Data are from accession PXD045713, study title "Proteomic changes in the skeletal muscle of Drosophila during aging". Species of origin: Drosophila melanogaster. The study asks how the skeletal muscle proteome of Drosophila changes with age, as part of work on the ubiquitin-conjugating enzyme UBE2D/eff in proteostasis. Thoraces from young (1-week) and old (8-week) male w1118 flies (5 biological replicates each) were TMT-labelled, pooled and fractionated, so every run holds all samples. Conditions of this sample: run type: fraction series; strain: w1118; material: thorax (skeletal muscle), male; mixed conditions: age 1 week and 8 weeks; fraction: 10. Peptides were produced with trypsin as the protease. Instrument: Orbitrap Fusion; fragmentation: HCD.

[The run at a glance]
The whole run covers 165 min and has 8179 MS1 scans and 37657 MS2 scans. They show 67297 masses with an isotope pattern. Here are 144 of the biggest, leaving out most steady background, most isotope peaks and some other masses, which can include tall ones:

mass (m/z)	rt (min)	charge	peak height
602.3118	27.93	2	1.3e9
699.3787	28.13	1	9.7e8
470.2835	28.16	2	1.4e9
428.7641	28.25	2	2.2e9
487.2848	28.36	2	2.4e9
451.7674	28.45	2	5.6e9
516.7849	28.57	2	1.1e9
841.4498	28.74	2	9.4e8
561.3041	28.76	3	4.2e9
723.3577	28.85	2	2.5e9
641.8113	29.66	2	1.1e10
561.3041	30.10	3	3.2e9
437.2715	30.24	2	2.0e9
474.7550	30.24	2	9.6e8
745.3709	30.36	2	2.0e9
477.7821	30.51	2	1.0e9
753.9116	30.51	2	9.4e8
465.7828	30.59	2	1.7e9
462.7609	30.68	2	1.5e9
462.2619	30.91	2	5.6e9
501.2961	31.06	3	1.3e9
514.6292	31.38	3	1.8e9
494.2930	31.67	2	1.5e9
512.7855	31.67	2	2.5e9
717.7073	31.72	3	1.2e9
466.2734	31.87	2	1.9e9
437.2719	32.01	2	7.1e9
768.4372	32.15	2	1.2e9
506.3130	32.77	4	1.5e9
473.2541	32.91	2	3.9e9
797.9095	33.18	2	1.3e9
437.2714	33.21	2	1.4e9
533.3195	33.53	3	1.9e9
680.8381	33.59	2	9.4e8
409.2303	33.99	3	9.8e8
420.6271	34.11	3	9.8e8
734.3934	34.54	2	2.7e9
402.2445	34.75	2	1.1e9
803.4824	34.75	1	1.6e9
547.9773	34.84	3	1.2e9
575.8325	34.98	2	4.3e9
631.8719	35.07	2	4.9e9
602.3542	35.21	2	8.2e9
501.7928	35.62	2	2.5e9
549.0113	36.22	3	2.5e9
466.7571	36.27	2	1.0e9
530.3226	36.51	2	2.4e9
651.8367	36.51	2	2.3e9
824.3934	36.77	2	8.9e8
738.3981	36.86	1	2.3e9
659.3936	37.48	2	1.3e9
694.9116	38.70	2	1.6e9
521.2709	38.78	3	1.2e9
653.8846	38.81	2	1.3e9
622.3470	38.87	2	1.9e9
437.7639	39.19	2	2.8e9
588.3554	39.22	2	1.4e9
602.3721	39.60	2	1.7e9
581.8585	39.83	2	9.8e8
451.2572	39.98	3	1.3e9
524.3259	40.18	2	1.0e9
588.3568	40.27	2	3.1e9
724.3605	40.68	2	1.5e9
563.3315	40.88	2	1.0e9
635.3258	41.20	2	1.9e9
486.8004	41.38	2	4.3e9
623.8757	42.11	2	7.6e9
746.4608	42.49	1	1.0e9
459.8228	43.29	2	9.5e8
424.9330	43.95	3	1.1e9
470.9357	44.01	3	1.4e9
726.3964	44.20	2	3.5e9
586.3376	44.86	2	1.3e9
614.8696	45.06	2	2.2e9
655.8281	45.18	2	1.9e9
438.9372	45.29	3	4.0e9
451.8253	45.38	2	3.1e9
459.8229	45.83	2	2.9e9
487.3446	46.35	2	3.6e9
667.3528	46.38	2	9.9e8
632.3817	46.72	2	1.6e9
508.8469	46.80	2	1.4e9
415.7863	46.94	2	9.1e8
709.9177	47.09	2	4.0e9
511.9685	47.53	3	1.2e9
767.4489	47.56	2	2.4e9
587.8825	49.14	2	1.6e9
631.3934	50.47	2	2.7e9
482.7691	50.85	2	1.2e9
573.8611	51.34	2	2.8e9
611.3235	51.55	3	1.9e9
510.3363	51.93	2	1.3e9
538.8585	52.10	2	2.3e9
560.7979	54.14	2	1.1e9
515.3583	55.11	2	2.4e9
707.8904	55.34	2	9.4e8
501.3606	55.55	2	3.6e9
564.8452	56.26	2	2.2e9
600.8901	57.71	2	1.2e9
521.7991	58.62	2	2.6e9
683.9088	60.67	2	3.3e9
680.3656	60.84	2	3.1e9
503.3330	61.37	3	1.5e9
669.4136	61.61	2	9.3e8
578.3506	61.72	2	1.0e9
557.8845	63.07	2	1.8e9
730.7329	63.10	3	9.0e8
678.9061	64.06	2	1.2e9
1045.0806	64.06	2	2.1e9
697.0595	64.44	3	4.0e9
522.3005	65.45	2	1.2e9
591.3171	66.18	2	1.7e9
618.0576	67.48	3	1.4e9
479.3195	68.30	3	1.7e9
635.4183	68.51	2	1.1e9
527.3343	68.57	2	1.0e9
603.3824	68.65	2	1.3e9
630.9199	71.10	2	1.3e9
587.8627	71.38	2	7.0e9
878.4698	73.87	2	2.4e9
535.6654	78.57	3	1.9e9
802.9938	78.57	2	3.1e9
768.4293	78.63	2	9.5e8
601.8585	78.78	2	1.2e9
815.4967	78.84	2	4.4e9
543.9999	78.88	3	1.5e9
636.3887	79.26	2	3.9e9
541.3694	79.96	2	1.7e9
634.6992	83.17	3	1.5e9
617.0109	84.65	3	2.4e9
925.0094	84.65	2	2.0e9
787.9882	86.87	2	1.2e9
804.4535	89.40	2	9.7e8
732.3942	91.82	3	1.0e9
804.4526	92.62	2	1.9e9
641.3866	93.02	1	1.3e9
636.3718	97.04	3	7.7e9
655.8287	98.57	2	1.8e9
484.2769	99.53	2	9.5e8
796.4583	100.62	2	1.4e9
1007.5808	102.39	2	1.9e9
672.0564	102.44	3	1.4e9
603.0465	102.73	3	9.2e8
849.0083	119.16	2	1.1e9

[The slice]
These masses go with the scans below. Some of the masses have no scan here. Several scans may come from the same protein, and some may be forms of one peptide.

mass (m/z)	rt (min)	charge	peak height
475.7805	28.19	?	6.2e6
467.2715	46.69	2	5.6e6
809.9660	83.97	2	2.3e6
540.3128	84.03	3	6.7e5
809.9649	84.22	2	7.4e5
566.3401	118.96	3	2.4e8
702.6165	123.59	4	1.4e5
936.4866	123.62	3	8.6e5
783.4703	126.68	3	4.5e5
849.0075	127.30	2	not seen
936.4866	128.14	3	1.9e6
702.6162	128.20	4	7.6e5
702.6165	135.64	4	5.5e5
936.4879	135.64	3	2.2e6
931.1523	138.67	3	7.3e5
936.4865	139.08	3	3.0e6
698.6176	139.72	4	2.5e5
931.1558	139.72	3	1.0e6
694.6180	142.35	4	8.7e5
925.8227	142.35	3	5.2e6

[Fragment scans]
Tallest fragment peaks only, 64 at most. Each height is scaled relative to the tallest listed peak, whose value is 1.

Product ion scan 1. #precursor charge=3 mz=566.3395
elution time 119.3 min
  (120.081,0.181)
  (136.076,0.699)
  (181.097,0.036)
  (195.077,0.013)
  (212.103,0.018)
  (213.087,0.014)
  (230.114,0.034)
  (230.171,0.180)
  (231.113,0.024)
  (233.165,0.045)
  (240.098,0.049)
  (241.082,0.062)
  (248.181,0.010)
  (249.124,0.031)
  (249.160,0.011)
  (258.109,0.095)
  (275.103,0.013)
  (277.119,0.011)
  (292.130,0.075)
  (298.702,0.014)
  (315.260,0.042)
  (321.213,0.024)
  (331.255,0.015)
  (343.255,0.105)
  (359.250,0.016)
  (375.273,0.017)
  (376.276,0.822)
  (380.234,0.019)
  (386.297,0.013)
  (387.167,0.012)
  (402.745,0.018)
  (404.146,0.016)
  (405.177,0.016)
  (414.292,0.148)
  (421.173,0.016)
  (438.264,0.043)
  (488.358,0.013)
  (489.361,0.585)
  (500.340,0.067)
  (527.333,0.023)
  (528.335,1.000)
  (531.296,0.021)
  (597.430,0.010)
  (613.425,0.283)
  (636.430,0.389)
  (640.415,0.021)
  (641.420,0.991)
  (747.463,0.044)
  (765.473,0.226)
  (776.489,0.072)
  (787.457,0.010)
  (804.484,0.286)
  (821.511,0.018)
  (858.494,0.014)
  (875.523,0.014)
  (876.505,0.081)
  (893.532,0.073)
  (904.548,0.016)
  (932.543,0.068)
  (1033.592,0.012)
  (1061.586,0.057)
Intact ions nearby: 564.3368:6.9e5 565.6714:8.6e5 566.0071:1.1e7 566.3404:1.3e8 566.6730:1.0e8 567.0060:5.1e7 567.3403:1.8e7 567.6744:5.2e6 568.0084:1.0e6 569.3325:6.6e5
Peptide: (+229.16)-LANLYQEFIK(+229.16)
Confidence in the match: very strong, 99%
Source protein: Enolase (Eno, P15007)
Ions assigned: 376.276 is y1, 489.361 is y2, 636.430 is y3, 765.473 is y4, 893.532 is y5, 343.255 is b1, 414.292 is b2, 528.335 is b3, 641.420 is b4, 804.484 is b5, 932.543 is b6, 1061.586 is b7, 359.250 is y1-NH3, 747.463 is y4-H2O, 875.523 is y5-H2O, 876.505 is y5-NH3, 438.264 is y5-H2O^2+, 787.457 is b5-NH3, 315.260 is a1, 386.297 is a2, 500.340 is a3, 613.425 is a4, 776.489 is a5, 904.548 is a6, 1033.592 is a7, 230.114 is QE-CO internal, 240.098 is QE-H2O internal, 249.124 is EF-CO internal, 258.109 is QE internal, 277.119 is EF internal, 292.130 is YQ internal, 387.167 is QEF-H2O internal, 405.177 is QEF internal, 421.173 is YQE internal, 120.081 is immonium F, 136.076 is immonium Y, 230.171 is tag ion

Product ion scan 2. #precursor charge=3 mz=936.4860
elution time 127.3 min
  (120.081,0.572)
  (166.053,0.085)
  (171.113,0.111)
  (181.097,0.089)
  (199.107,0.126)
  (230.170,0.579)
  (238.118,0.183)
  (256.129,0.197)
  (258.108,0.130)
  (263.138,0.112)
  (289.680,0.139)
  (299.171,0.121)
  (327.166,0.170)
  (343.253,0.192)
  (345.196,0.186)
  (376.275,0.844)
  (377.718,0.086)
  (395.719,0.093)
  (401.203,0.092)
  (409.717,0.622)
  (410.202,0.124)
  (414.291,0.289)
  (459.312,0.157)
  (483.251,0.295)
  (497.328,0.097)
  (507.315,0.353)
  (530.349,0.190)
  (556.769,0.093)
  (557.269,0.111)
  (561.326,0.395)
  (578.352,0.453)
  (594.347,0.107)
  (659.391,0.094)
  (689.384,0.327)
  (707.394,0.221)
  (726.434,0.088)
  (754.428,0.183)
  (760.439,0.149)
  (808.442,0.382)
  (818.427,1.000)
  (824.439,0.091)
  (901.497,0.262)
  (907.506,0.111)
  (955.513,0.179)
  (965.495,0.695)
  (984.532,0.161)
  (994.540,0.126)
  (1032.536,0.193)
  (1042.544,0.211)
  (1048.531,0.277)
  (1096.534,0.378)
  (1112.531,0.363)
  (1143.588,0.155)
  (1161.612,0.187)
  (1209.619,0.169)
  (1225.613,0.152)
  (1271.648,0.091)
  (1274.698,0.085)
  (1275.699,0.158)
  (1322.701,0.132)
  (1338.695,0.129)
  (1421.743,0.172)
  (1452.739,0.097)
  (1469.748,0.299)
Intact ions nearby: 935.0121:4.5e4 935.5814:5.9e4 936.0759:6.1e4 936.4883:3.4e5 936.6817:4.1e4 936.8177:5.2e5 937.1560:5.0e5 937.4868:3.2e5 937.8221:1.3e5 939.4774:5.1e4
Peptide: (+229.16)-LAM(+15.99)QEFM(+15.99)ILPTGATSFTEAMK(+229.16)
Confidence in the match: very strong, 99%
Source protein: Enolase (Eno, P15007)
Ions assigned: 376.275 is y1, 507.315 is y2, 578.352 is y3, 289.680 is y3^2+, 707.394 is y4, 808.442 is y5, 955.513 is y6, 1042.544 is y7, 1143.588 is y8, 1271.648 is y10, 1469.748 is y12, 343.253 is b1, 414.291 is b2, 561.326 is b3, 689.384 is b4, 818.427 is b5, 965.495 is b6, 1112.531 is b7, 1225.613 is b8, 1338.695 is b9, 345.196 is y4-H2O^2+, 395.719 is y5-H2O^2+, 497.328 is b3-CH4SO, 754.428 is b5-CH4SO, 901.497 is b6-CH4SO, 1048.531 is b7-CH4SO, 1161.612 is b8-CH4SO, 1274.698 is b9-CH4SO, 171.113 is PT-CO internal, 181.097 is PT-H2O internal, 199.107 is PT internal, 238.118 is PTG-H2O internal, 256.129 is PTG internal, 258.108 is QE internal, 327.166 is PTGA internal, 120.081 is immonium F, 230.170 is tag ion

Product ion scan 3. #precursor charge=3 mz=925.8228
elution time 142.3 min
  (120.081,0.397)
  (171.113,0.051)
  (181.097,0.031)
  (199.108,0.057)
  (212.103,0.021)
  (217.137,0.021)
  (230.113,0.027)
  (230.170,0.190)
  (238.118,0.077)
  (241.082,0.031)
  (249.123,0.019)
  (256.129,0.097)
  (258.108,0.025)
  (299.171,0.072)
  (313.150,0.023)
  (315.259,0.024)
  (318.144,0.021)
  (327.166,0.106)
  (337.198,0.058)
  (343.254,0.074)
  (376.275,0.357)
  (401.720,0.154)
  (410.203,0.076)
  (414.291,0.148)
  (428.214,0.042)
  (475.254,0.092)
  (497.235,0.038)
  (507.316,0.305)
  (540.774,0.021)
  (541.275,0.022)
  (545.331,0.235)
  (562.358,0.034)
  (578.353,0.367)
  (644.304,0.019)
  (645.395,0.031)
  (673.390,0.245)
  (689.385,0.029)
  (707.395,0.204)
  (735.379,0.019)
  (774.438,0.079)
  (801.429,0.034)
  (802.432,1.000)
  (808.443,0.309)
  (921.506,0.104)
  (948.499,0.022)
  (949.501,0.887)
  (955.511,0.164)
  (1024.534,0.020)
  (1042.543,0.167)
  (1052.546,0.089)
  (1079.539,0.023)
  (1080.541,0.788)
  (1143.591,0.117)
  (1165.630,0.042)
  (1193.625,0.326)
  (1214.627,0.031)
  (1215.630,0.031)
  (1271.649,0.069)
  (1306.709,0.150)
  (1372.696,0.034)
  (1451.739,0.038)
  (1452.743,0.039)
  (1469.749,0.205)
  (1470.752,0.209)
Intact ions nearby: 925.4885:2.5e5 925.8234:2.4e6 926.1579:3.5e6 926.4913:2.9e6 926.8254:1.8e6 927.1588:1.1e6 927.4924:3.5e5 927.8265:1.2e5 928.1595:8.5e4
Against scan 2, this peptide measures about 31.99 Da lighter. Shared peaks include scan 2's y3, y4, y5, y6, y7, y8, y10 and y12. Shifted by that mass: scan 2's b7 to 1080.541, b8 to 1193.625, b9 to 1306.709.
Peptide: (+229.16)-LAMQEFMILPTGATSFTEAMK(+229.16)
Confidence in the match: very strong, 99%
Source protein: Enolase (Eno, P15007)
Ions assigned: 376.275 is y1, 507.316 is y2, 578.353 is y3, 707.395 is y4, 808.443 is y5, 955.511 is y6, 1042.543 is y7, 1143.591 is y8, 1214.627 is y9, 1271.649 is y10, 1372.696 is y11, 1469.749 is y12, 735.379 is y12^2+, 343.254 is b1, 414.291 is b2, 545.331 is b3, 673.390 is b4, 802.432 is b5, 949.501 is b6, 1080.541 is b7, 1193.625 is b8, 1306.709 is b9, 689.385 is y4-H2O, 1024.534 is y7-H2O, 1451.739 is y12-H2O, 315.259 is a1, 645.395 is a4, 774.438 is a5, 921.506 is a6, 1052.546 is a7, 1165.630 is a8, 171.113 is PT-CO internal, 181.097 is PT-H2O internal, 199.108 is PT internal, 212.103 is TGA-H2O internal, 230.113 is TGA internal, 238.118 is PTG-H2O internal, 249.123 is FT internal, 256.129 is PTG internal, 258.108 is QE internal, 327.166 is PTGA internal, 428.214 is PTGAT internal, 120.081 is immonium F, 230.170 is tag ion, 1215.630 is y9 isotope, 1452.743 is y12-H2O isotope, 1470.752 is y12 isotope

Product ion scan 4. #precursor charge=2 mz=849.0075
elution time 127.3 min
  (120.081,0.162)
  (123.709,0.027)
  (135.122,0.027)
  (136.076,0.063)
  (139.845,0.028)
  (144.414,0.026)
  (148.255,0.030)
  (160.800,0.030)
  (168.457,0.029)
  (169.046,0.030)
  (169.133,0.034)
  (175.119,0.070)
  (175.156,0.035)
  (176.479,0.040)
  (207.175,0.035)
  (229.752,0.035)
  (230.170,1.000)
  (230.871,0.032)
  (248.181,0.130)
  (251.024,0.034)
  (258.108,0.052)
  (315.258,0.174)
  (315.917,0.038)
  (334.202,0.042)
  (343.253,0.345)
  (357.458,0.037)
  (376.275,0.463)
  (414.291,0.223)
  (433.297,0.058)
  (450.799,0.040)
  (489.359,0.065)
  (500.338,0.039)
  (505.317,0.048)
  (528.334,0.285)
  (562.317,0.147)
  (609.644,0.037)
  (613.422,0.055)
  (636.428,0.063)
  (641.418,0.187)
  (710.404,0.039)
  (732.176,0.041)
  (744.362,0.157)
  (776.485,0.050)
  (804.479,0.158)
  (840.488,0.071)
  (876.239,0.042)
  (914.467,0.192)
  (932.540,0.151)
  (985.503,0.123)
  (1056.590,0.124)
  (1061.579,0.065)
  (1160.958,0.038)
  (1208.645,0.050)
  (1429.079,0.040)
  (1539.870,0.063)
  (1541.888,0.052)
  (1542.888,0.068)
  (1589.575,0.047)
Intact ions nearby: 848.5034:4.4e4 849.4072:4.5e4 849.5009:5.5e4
The same neutral mass as scan 1, in a different charge state, but 8 min later. The peaks in common include that scan's b3, b4, b5, b6, b7, y1, y2 and y3.
Peptide: (+229.16)-LANLYQEFIK(+229.16)
Confidence in the match: very strong, 99%
Source protein: Enolase (Eno, P15007)
Ions assigned: 376.275 is y1, 489.359 is y2, 636.428 is y3, 1056.590 is y6, 343.253 is b1, 414.291 is b2, 528.334 is b3, 641.418 is b4, 804.479 is b5, 932.540 is b6, 1061.579 is b7, 1208.645 is b8, 315.258 is a1, 500.338 is a3, 613.422 is a4, 776.485 is a5, 840.488 is p-NH3^2+, 258.108 is QE internal, 120.081 is immonium F, 136.076 is immonium Y, 230.170 is tag ion

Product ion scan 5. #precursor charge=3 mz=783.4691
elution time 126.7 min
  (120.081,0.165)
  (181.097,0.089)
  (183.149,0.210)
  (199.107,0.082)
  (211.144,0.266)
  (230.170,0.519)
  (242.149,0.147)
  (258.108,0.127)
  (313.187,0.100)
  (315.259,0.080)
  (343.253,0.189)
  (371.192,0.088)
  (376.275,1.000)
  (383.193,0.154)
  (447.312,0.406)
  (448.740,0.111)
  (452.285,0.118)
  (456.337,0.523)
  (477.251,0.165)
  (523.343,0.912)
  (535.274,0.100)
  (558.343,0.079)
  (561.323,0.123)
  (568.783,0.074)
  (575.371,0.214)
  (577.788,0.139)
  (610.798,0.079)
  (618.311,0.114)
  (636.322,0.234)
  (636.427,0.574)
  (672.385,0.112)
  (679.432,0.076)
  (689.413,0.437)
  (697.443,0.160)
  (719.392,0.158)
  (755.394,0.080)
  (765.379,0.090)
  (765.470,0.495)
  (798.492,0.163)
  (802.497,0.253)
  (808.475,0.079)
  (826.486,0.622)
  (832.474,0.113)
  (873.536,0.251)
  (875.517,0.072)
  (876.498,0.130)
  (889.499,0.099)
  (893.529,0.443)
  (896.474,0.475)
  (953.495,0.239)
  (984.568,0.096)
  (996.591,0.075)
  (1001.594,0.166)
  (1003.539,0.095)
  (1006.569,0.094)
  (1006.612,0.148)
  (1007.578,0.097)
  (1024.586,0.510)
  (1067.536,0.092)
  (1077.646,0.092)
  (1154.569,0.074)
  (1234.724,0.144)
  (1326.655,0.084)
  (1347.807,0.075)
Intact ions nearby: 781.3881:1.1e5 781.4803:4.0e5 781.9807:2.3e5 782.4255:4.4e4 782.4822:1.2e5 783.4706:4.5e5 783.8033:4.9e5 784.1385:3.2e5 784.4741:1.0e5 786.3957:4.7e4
Peptide: (+229.16)-LLPGSEPTPLIQALNQAK(+229.16)
Confidence in the match: very strong, 99%
Source protein: Protein phosphatase Slingshot (ssh, Q6NN85)
Ions assigned: 376.275 is y1, 447.312 is y2, 575.371 is y3, 689.413 is y4, 802.497 is y5, 873.536 is y6, 1001.594 is y7, 343.253 is b1, 456.337 is b2, 697.443 is b5, 826.486 is b6, 1024.586 is b8, 1234.724 is b10, 1347.807 is b11, 558.343 is y3-NH3, 672.385 is y4-NH3, 984.568 is y7-NH3, 889.499 is y15-H2O^2+, 679.432 is b5-H2O, 808.475 is b6-H2O, 1006.569 is b8-H2O, 315.259 is a1, 798.492 is a6, 996.591 is a8, 181.097 is PT-H2O internal, 183.149 is LP-CO internal, 199.107 is PT internal, 211.144 is LP internal, 242.149 is IQ internal, 313.187 is IQA internal, 452.285 is PLIQ internal, 230.170 is tag ion, 1007.578 is b8-H2O isotope

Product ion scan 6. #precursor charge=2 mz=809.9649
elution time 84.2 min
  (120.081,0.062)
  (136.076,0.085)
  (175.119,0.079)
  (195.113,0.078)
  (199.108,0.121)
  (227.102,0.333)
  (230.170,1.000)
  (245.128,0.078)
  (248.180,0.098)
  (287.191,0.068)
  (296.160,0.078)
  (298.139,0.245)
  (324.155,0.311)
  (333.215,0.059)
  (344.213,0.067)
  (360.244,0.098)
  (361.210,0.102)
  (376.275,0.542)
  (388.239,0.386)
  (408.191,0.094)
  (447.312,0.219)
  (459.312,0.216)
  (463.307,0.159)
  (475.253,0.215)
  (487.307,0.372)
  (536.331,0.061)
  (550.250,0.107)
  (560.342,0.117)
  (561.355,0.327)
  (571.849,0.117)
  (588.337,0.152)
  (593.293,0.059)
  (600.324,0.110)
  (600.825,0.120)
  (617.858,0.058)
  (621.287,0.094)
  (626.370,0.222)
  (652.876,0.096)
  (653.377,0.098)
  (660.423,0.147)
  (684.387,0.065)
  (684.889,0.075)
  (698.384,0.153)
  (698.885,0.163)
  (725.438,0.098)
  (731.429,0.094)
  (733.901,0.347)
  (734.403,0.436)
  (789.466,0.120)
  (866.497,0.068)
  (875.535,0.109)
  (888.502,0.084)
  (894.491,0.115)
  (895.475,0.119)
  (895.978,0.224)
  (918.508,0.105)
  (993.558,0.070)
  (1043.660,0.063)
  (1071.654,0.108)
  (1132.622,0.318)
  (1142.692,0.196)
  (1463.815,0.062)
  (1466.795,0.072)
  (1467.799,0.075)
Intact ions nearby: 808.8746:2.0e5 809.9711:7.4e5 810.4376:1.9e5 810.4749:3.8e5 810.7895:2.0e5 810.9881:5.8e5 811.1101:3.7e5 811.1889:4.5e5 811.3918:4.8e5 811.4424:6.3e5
Peptide: (+229.16)-GTVPFYVYSK(+229.16)
Confidence in the match: very strong, 99%
Source protein: Small ribosomal subunit protein uS5m (mRpS5, Q8SYP9)
Ions assigned: 376.275 is y1, 463.307 is y2, 626.370 is y3, 725.438 is y4, 888.502 is y5, 1132.622 is y7, 287.191 is b1, 388.239 is b2, 487.307 is b3, 731.429 is b5, 894.491 is b6, 993.558 is b7, 360.244 is a2, 459.312 is a3, 866.497 is a6, 408.191 is PFY internal, 120.081 is immonium F, 136.076 is immonium Y, 230.170 is tag ion

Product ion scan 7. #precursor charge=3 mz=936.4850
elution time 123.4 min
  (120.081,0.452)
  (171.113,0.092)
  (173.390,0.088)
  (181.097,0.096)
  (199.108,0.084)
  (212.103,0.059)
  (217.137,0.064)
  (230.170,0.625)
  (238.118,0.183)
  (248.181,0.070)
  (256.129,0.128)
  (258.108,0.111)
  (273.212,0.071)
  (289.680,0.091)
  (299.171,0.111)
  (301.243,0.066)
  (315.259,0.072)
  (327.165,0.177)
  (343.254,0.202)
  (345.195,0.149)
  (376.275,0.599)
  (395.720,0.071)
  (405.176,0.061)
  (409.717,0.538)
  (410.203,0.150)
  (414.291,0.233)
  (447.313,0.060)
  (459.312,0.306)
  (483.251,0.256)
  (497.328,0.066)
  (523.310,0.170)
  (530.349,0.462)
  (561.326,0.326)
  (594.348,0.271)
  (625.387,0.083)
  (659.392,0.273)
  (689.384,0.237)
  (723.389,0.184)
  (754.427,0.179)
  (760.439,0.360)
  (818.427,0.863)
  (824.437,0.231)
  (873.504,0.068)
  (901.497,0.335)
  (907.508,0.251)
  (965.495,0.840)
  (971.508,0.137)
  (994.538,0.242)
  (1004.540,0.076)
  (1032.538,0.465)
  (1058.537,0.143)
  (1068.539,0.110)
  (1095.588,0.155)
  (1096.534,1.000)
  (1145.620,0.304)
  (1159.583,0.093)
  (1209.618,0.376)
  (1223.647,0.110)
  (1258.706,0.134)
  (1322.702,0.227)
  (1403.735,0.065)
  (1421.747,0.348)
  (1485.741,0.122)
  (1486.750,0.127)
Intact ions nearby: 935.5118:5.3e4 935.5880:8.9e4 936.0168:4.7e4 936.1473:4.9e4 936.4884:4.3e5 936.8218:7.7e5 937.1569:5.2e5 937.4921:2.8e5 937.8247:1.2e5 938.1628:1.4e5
Same precursor as scan 2, but 4 min earlier. A modification may sit on another residue here, which would move the fragments between the two sites. Recurring here: scan 2's b1, b2, b3, b4, b5, b6 and y1.
Peptide: (+229.16)-LAM(+15.99)QEFMILPTGATSFTEAM(+15.99)K(+229.16)
Confidence in the match: very strong, 99%
Source protein: Enolase (Eno, P15007)
Ions assigned: 376.275 is y1, 523.310 is y2, 594.348 is y3, 723.389 is y4, 824.437 is y5, 971.508 is y6, 1058.537 is y7, 1159.583 is y8, 1485.741 is y12, 343.254 is b1, 414.291 is b2, 561.326 is b3, 689.384 is b4, 818.427 is b5, 965.495 is b6, 1096.534 is b7, 1209.618 is b8, 1322.702 is b9, 459.312 is y2-CH4SO, 530.349 is y3-CH4SO, 659.392 is y4-CH4SO, 760.439 is y5-CH4SO, 907.508 is y6-CH4SO, 994.538 is y7-CH4SO, 1095.588 is y8-CH4SO, 1223.647 is y10-CH4SO, 1421.747 is y12-CH4SO, 497.328 is b3-CH4SO, 625.387 is b4-CH4SO, 754.427 is b5-CH4SO, 901.497 is b6-CH4SO, 1032.538 is b7-CH4SO, 1145.620 is b8-CH4SO, 1258.706 is b9-CH4SO, 315.259 is a1, 1068.539 is a7, 171.113 is PT-CO internal, 181.097 is PT-H2O internal, 199.108 is PT internal, 238.118 is PTG-H2O internal, 256.129 is PTG internal, 258.108 is QE internal, 327.165 is PTGA internal, 405.176 is QEF internal, 120.081 is immonium F, 230.170 is tag ion, 1486.750 is y12 isotope

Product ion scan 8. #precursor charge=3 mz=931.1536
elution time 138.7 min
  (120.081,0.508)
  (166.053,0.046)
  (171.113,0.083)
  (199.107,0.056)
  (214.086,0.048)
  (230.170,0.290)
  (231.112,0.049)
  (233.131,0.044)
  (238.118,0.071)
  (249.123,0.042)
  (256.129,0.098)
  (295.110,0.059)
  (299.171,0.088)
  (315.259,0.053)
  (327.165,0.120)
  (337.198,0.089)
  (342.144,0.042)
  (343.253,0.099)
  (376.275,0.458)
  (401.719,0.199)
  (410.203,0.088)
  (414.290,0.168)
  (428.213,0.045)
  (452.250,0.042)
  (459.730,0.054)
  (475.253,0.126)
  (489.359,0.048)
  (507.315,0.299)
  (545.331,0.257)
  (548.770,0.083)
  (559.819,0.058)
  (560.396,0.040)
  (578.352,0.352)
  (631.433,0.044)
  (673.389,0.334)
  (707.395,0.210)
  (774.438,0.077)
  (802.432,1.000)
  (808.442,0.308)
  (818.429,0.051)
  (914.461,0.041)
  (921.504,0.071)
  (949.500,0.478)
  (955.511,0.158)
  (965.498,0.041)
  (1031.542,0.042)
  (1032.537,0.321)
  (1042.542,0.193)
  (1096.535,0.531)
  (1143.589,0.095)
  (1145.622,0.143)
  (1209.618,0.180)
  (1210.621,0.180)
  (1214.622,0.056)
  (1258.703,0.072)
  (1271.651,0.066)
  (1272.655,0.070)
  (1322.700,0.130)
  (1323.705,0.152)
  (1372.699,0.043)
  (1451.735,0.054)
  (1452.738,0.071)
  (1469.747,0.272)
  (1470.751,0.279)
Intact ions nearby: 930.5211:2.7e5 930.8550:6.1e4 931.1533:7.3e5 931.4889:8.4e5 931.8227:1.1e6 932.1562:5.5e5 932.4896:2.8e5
Relative to scan 7, this peptide measures about 15.99 Da lighter. The peaks in common include that scan's b1, b2, b7, b8, b9 and y1. Moved by the same mass: scan 7's b3 to 545.331, b4 to 673.389, b5 to 802.432, b6 to 949.500, y2 to 507.315.
Peptide: (+229.16)-LAMQEFM(+15.99)ILPTGATSFTEAMK(+229.16)
Confidence in the match: very strong, 99%
Source protein: Enolase (Eno, P15007)
Ions assigned: 376.275 is y1, 507.315 is y2, 578.352 is y3, 707.395 is y4, 808.442 is y5, 955.511 is y6, 1042.542 is y7, 1143.589 is y8, 1214.622 is y9, 1271.651 is y10, 1372.699 is y11, 1469.747 is y12, 343.253 is b1, 414.290 is b2, 545.331 is b3, 673.389 is b4, 802.432 is b5, 949.500 is b6, 1096.535 is b7, 1209.618 is b8, 1322.700 is b9, 1451.735 is y12-H2O, 1032.537 is b7-CH4SO, 1145.622 is b8-CH4SO, 1258.703 is b9-CH4SO, 315.259 is a1, 774.438 is a5, 921.504 is a6, 171.113 is PT-CO internal, 199.107 is PT internal, 231.112 is FT-H2O internal, 238.118 is PTG-H2O internal, 249.123 is FT internal, 256.129 is PTG internal, 295.110 is FM(+15.99) internal, 327.165 is PTGA internal, 428.213 is PTGAT internal, 120.081 is immonium F, 230.170 is tag ion, 1210.621 is b8 isotope, 1272.655 is y10 isotope, 1323.705 is b9 isotope, 1452.738 is y12-H2O isotope, 1470.751 is y12 isotope

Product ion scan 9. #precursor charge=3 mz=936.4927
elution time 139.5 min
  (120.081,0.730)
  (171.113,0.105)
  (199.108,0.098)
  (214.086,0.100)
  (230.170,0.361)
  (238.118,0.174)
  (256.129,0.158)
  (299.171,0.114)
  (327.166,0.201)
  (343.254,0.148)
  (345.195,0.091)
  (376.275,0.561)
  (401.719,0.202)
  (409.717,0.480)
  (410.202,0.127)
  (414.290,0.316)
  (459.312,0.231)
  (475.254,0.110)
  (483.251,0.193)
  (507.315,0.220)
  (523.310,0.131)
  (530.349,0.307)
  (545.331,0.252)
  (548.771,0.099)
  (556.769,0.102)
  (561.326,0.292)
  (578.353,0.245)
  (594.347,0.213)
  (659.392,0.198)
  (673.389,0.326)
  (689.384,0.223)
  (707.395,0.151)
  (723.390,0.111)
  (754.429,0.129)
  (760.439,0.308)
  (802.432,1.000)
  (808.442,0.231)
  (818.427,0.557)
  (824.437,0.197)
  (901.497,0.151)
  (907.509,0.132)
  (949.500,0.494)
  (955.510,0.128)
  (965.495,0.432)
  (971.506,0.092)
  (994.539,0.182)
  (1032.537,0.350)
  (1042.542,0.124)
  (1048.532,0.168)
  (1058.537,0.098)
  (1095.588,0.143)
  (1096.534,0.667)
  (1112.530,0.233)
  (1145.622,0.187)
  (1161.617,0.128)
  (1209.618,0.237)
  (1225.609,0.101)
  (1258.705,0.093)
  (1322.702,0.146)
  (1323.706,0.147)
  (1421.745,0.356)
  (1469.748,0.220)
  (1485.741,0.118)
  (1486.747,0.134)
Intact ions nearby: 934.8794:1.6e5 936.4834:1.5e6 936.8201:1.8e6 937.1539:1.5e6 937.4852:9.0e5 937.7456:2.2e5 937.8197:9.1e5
Same precursor as scan 2, but 12 min later. A modification may sit on another residue here, which would move the fragments between the two sites. Shared peaks include scan 2's b1, b2, b3, b4, b5, b6 and y1.
Peptide: (+229.16)-LAM(+15.99)QEFMILPTGATSFTEAM(+15.99)K(+229.16)
Confidence in the match: moderate, 80%
Lower-ranked matches: (+229.16)-LAMQEFM(+15.99)ILPTGATSFTEAM(+15.99)K(+229.16), very weak, 5%
Source protein: Enolase (Eno, P15007)
Ions assigned, taking the likeliest candidate: 376.275 is y1, 523.310 is y2, 594.347 is y3, 723.390 is y4, 824.437 is y5, 971.506 is y6, 1058.537 is y7, 1485.741 is y12, 343.254 is b1, 414.290 is b2, 561.326 is b3, 689.384 is b4, 818.427 is b5, 965.495 is b6, 1096.534 is b7, 1209.618 is b8, 1322.702 is b9, 459.312 is y2-CH4SO, 530.349 is y3-CH4SO, 659.392 is y4-CH4SO, 760.439 is y5-CH4SO, 907.509 is y6-CH4SO, 994.539 is y7-CH4SO, 1095.588 is y8-CH4SO, 1421.745 is y12-CH4SO, 754.429 is b5-CH4SO, 901.497 is b6-CH4SO, 1032.537 is b7-CH4SO, 1145.622 is b8-CH4SO, 1258.705 is b9-CH4SO, 238.118 is PTG-H2O internal, 256.129 is PTG internal, 327.166 is PTGA internal, 120.081 is immonium F, 230.170 is tag ion, 1323.706 is b9 isotope, 1486.747 is y12 isotope

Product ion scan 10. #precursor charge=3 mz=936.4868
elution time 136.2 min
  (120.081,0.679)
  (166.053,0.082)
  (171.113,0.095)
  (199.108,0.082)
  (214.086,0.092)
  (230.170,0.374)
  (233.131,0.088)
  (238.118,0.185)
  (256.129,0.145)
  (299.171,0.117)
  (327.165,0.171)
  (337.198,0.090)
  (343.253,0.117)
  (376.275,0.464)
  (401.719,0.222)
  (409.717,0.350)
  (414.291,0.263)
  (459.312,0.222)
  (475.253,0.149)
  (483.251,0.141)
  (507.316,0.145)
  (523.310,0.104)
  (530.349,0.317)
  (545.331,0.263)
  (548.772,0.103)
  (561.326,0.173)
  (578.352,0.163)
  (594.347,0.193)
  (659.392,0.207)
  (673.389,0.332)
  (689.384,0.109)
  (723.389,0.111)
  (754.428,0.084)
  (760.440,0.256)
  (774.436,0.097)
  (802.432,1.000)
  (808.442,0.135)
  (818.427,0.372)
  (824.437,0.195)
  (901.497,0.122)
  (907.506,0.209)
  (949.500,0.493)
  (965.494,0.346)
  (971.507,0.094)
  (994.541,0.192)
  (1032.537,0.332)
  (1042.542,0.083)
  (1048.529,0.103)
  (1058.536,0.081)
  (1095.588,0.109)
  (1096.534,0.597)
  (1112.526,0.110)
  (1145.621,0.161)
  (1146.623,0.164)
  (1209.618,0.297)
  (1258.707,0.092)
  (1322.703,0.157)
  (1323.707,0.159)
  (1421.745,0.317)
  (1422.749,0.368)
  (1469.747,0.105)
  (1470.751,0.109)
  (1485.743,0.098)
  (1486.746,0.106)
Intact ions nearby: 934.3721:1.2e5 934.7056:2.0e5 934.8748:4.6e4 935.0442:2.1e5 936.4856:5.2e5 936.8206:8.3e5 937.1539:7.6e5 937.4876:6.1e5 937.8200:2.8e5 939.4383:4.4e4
The same precursor as scan 2, but 9 min later. A modification may sit on another residue here, which would move the fragments between the two sites. The peaks in common include scan 2's b1, b2 and y1.
Peptide: (+229.16)-LAMQEFM(+15.99)ILPTGATSFTEAM(+15.99)K(+229.16)
Confidence in the match: strong, 90%
Lower-ranked matches: (+229.16)-LAM(+15.99)QEFMILPTGATSFTEAM(+15.99)K(+229.16), very weak, 10%
Source protein: Enolase (Eno, P15007)
Ions assigned, taking the likeliest candidate: 376.275 is y1, 523.310 is y2, 594.347 is y3, 723.389 is y4, 824.437 is y5, 971.507 is y6, 1058.536 is y7, 1485.743 is y12, 343.253 is b1, 414.291 is b2, 545.331 is b3, 673.389 is b4, 802.432 is b5, 949.500 is b6, 1096.534 is b7, 1209.618 is b8, 1322.703 is b9, 459.312 is y2-CH4SO, 530.349 is y3-CH4SO, 659.392 is y4-CH4SO, 760.440 is y5-CH4SO, 907.506 is y6-CH4SO, 994.541 is y7-CH4SO, 1095.588 is y8-CH4SO, 1421.745 is y12-CH4SO, 1032.537 is b7-CH4SO, 1145.621 is b8-CH4SO, 1258.707 is b9-CH4SO, 774.436 is a5, 171.113 is PT-CO internal, 199.108 is PT internal, 238.118 is PTG-H2O internal, 256.129 is PTG internal, 327.165 is PTGA internal, 120.081 is immonium F, 230.170 is tag ion, 1146.623 is b8-CH4SO isotope, 1323.707 is b9 isotope, 1422.749 is y12-CH4SO isotope, 1486.746 is y12 isotope

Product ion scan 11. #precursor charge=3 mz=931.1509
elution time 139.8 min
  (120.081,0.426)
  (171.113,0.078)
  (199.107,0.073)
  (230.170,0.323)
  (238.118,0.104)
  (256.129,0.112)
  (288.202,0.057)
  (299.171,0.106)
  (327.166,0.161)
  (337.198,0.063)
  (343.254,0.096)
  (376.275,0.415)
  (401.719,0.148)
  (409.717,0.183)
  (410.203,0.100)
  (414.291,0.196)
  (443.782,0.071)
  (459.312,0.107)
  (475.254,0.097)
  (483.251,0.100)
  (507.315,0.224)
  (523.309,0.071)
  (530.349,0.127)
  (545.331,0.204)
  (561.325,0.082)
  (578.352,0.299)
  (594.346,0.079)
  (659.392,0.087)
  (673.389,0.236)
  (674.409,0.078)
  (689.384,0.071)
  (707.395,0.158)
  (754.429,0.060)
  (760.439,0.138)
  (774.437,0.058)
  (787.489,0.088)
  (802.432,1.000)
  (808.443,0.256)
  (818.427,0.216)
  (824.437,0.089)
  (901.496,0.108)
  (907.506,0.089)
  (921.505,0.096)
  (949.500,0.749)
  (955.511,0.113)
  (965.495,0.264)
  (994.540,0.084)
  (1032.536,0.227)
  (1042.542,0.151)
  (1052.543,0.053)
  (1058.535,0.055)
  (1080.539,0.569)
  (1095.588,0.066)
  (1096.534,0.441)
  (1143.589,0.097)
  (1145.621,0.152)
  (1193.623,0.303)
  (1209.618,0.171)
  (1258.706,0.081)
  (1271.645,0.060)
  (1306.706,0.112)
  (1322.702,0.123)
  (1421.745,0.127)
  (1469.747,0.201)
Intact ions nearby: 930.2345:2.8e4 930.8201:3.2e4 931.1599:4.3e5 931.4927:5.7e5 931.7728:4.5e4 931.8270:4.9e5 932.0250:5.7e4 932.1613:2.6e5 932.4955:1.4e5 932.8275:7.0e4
Same precursor as scan 8. Shared peaks include that scan's y3, y4, y5, y6, y7, y8, y10 and y12.
Peptide: (+229.16)-LAMQEFM(+15.99)ILPTGATSFTEAMK(+229.16)
Confidence in the match: very strong, 99%
Source protein: Enolase (Eno, P15007)
Ions assigned: 376.275 is y1, 507.315 is y2, 578.352 is y3, 707.395 is y4, 808.443 is y5, 955.511 is y6, 1042.542 is y7, 1143.589 is y8, 1271.645 is y10, 1469.747 is y12, 343.254 is b1, 414.291 is b2, 545.331 is b3, 673.389 is b4, 802.432 is b5, 949.500 is b6, 1096.534 is b7, 1209.618 is b8, 1322.702 is b9, 561.325 is y3-NH3, 689.384 is y4-H2O, 1032.536 is b7-CH4SO, 1145.621 is b8-CH4SO, 1258.706 is b9-CH4SO, 774.437 is a5, 921.505 is a6, 171.113 is PT-CO internal, 199.107 is PT internal, 238.118 is PTG-H2O internal, 256.129 is PTG internal, 327.166 is PTGA internal, 120.081 is immonium F, 230.170 is tag ion

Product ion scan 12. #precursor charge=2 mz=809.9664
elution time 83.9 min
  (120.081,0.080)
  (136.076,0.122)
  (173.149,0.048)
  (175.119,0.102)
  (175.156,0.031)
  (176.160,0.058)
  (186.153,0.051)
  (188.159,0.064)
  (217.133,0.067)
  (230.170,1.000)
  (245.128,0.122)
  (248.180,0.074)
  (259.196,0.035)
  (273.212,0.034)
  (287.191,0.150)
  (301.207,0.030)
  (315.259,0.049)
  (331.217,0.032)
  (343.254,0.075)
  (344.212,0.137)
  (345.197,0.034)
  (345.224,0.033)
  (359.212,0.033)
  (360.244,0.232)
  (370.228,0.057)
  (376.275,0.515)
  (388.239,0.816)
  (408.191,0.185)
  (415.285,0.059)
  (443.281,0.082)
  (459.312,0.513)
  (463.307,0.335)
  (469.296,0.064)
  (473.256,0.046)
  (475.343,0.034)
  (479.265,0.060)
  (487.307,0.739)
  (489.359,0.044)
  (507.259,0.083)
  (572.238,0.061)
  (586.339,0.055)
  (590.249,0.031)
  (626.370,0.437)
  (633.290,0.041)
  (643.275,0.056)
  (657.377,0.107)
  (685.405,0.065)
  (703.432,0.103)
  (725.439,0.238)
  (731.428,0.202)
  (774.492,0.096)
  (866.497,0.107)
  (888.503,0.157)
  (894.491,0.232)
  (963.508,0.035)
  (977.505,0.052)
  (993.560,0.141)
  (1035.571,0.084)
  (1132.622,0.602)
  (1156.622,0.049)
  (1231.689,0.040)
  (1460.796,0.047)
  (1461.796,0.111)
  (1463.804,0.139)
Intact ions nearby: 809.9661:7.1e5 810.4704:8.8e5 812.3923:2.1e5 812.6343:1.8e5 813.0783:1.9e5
The same precursor as scan 6 and at about the same time. The peaks in common include that scan's b6, b7, y1, y2, y3, y4, y5 and y7.
Peptide: (+229.16)-GTVPFYVYSK(+229.16)
Confidence in the match: very strong, 99%
Source protein: Small ribosomal subunit protein uS5m (mRpS5, Q8SYP9)
Ions assigned: 376.275 is y1, 463.307 is y2, 626.370 is y3, 725.439 is y4, 888.503 is y5, 1035.571 is y6, 1132.622 is y7, 1231.689 is y8, 287.191 is b1, 388.239 is b2, 487.307 is b3, 731.428 is b5, 894.491 is b6, 993.560 is b7, 1156.622 is b8, 370.228 is b2-H2O, 469.296 is b3-H2O, 259.196 is a1, 360.244 is a2, 459.312 is a3, 703.432 is a5, 866.497 is a6, 217.133 is PF-CO internal, 245.128 is PF internal, 408.191 is PFY internal, 507.259 is VPFY internal, 120.081 is immonium F, 136.076 is immonium Y, 230.170 is tag ion

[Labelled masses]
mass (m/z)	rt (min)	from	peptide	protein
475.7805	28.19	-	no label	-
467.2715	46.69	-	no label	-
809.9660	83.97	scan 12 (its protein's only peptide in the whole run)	(+229.16)-GTVPFYVYSK(+229.16)	mRpS5 (rests on one peptide)
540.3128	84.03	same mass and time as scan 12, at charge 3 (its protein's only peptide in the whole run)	(+229.16)-GTVPFYVYSK(+229.16)	mRpS5 (rests on one peptide)
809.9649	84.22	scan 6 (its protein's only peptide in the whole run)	(+229.16)-GTVPFYVYSK(+229.16)	mRpS5 (rests on one peptide)
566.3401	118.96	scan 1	(+229.16)-LANLYQEFIK(+229.16)	Eno
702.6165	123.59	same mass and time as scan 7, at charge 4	(+229.16)-LAM(+15.99)QEFMILPTGATSFTEAM(+15.99)K(+229.16)	Eno
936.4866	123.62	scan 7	(+229.16)-LAM(+15.99)QEFMILPTGATSFTEAM(+15.99)K(+229.16)	Eno
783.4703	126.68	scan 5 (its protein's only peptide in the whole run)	(+229.16)-LLPGSEPTPLIQALNQAK(+229.16)	ssh (rests on one peptide)
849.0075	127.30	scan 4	(+229.16)-LANLYQEFIK(+229.16)	Eno
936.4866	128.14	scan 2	(+229.16)-LAM(+15.99)QEFM(+15.99)ILPTGATSFTEAMK(+229.16)	Eno
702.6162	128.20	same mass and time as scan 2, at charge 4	(+229.16)-LAM(+15.99)QEFM(+15.99)ILPTGATSFTEAMK(+229.16)	Eno
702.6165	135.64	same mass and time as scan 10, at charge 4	(+229.16)-LAMQEFM(+15.99)ILPTGATSFTEAM(+15.99)K(+229.16) (site uncertain)	Eno
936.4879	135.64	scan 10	(+229.16)-LAMQEFM(+15.99)ILPTGATSFTEAM(+15.99)K(+229.16) (site uncertain)	Eno
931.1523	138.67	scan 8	(+229.16)-LAMQEFM(+15.99)ILPTGATSFTEAMK(+229.16)	Eno
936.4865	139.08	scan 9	(+229.16)-LAM(+15.99)QEFMILPTGATSFTEAM(+15.99)K(+229.16) (site uncertain)	Eno
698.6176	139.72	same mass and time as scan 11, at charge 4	(+229.16)-LAMQEFM(+15.99)ILPTGATSFTEAMK(+229.16)	Eno
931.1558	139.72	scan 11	(+229.16)-LAMQEFM(+15.99)ILPTGATSFTEAMK(+229.16)	Eno
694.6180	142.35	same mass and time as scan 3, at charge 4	(+229.16)-LAMQEFMILPTGATSFTEAMK(+229.16)	Eno
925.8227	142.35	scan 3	(+229.16)-LAMQEFMILPTGATSFTEAMK(+229.16)	Eno

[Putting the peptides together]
- Scans 1, 2, 3, 4, 7, 8, 9, 10 and 11: 2 peptides of Enolase (Eno, P15007). These scans cover residues 230-250 and 344-353 of its 500 residues.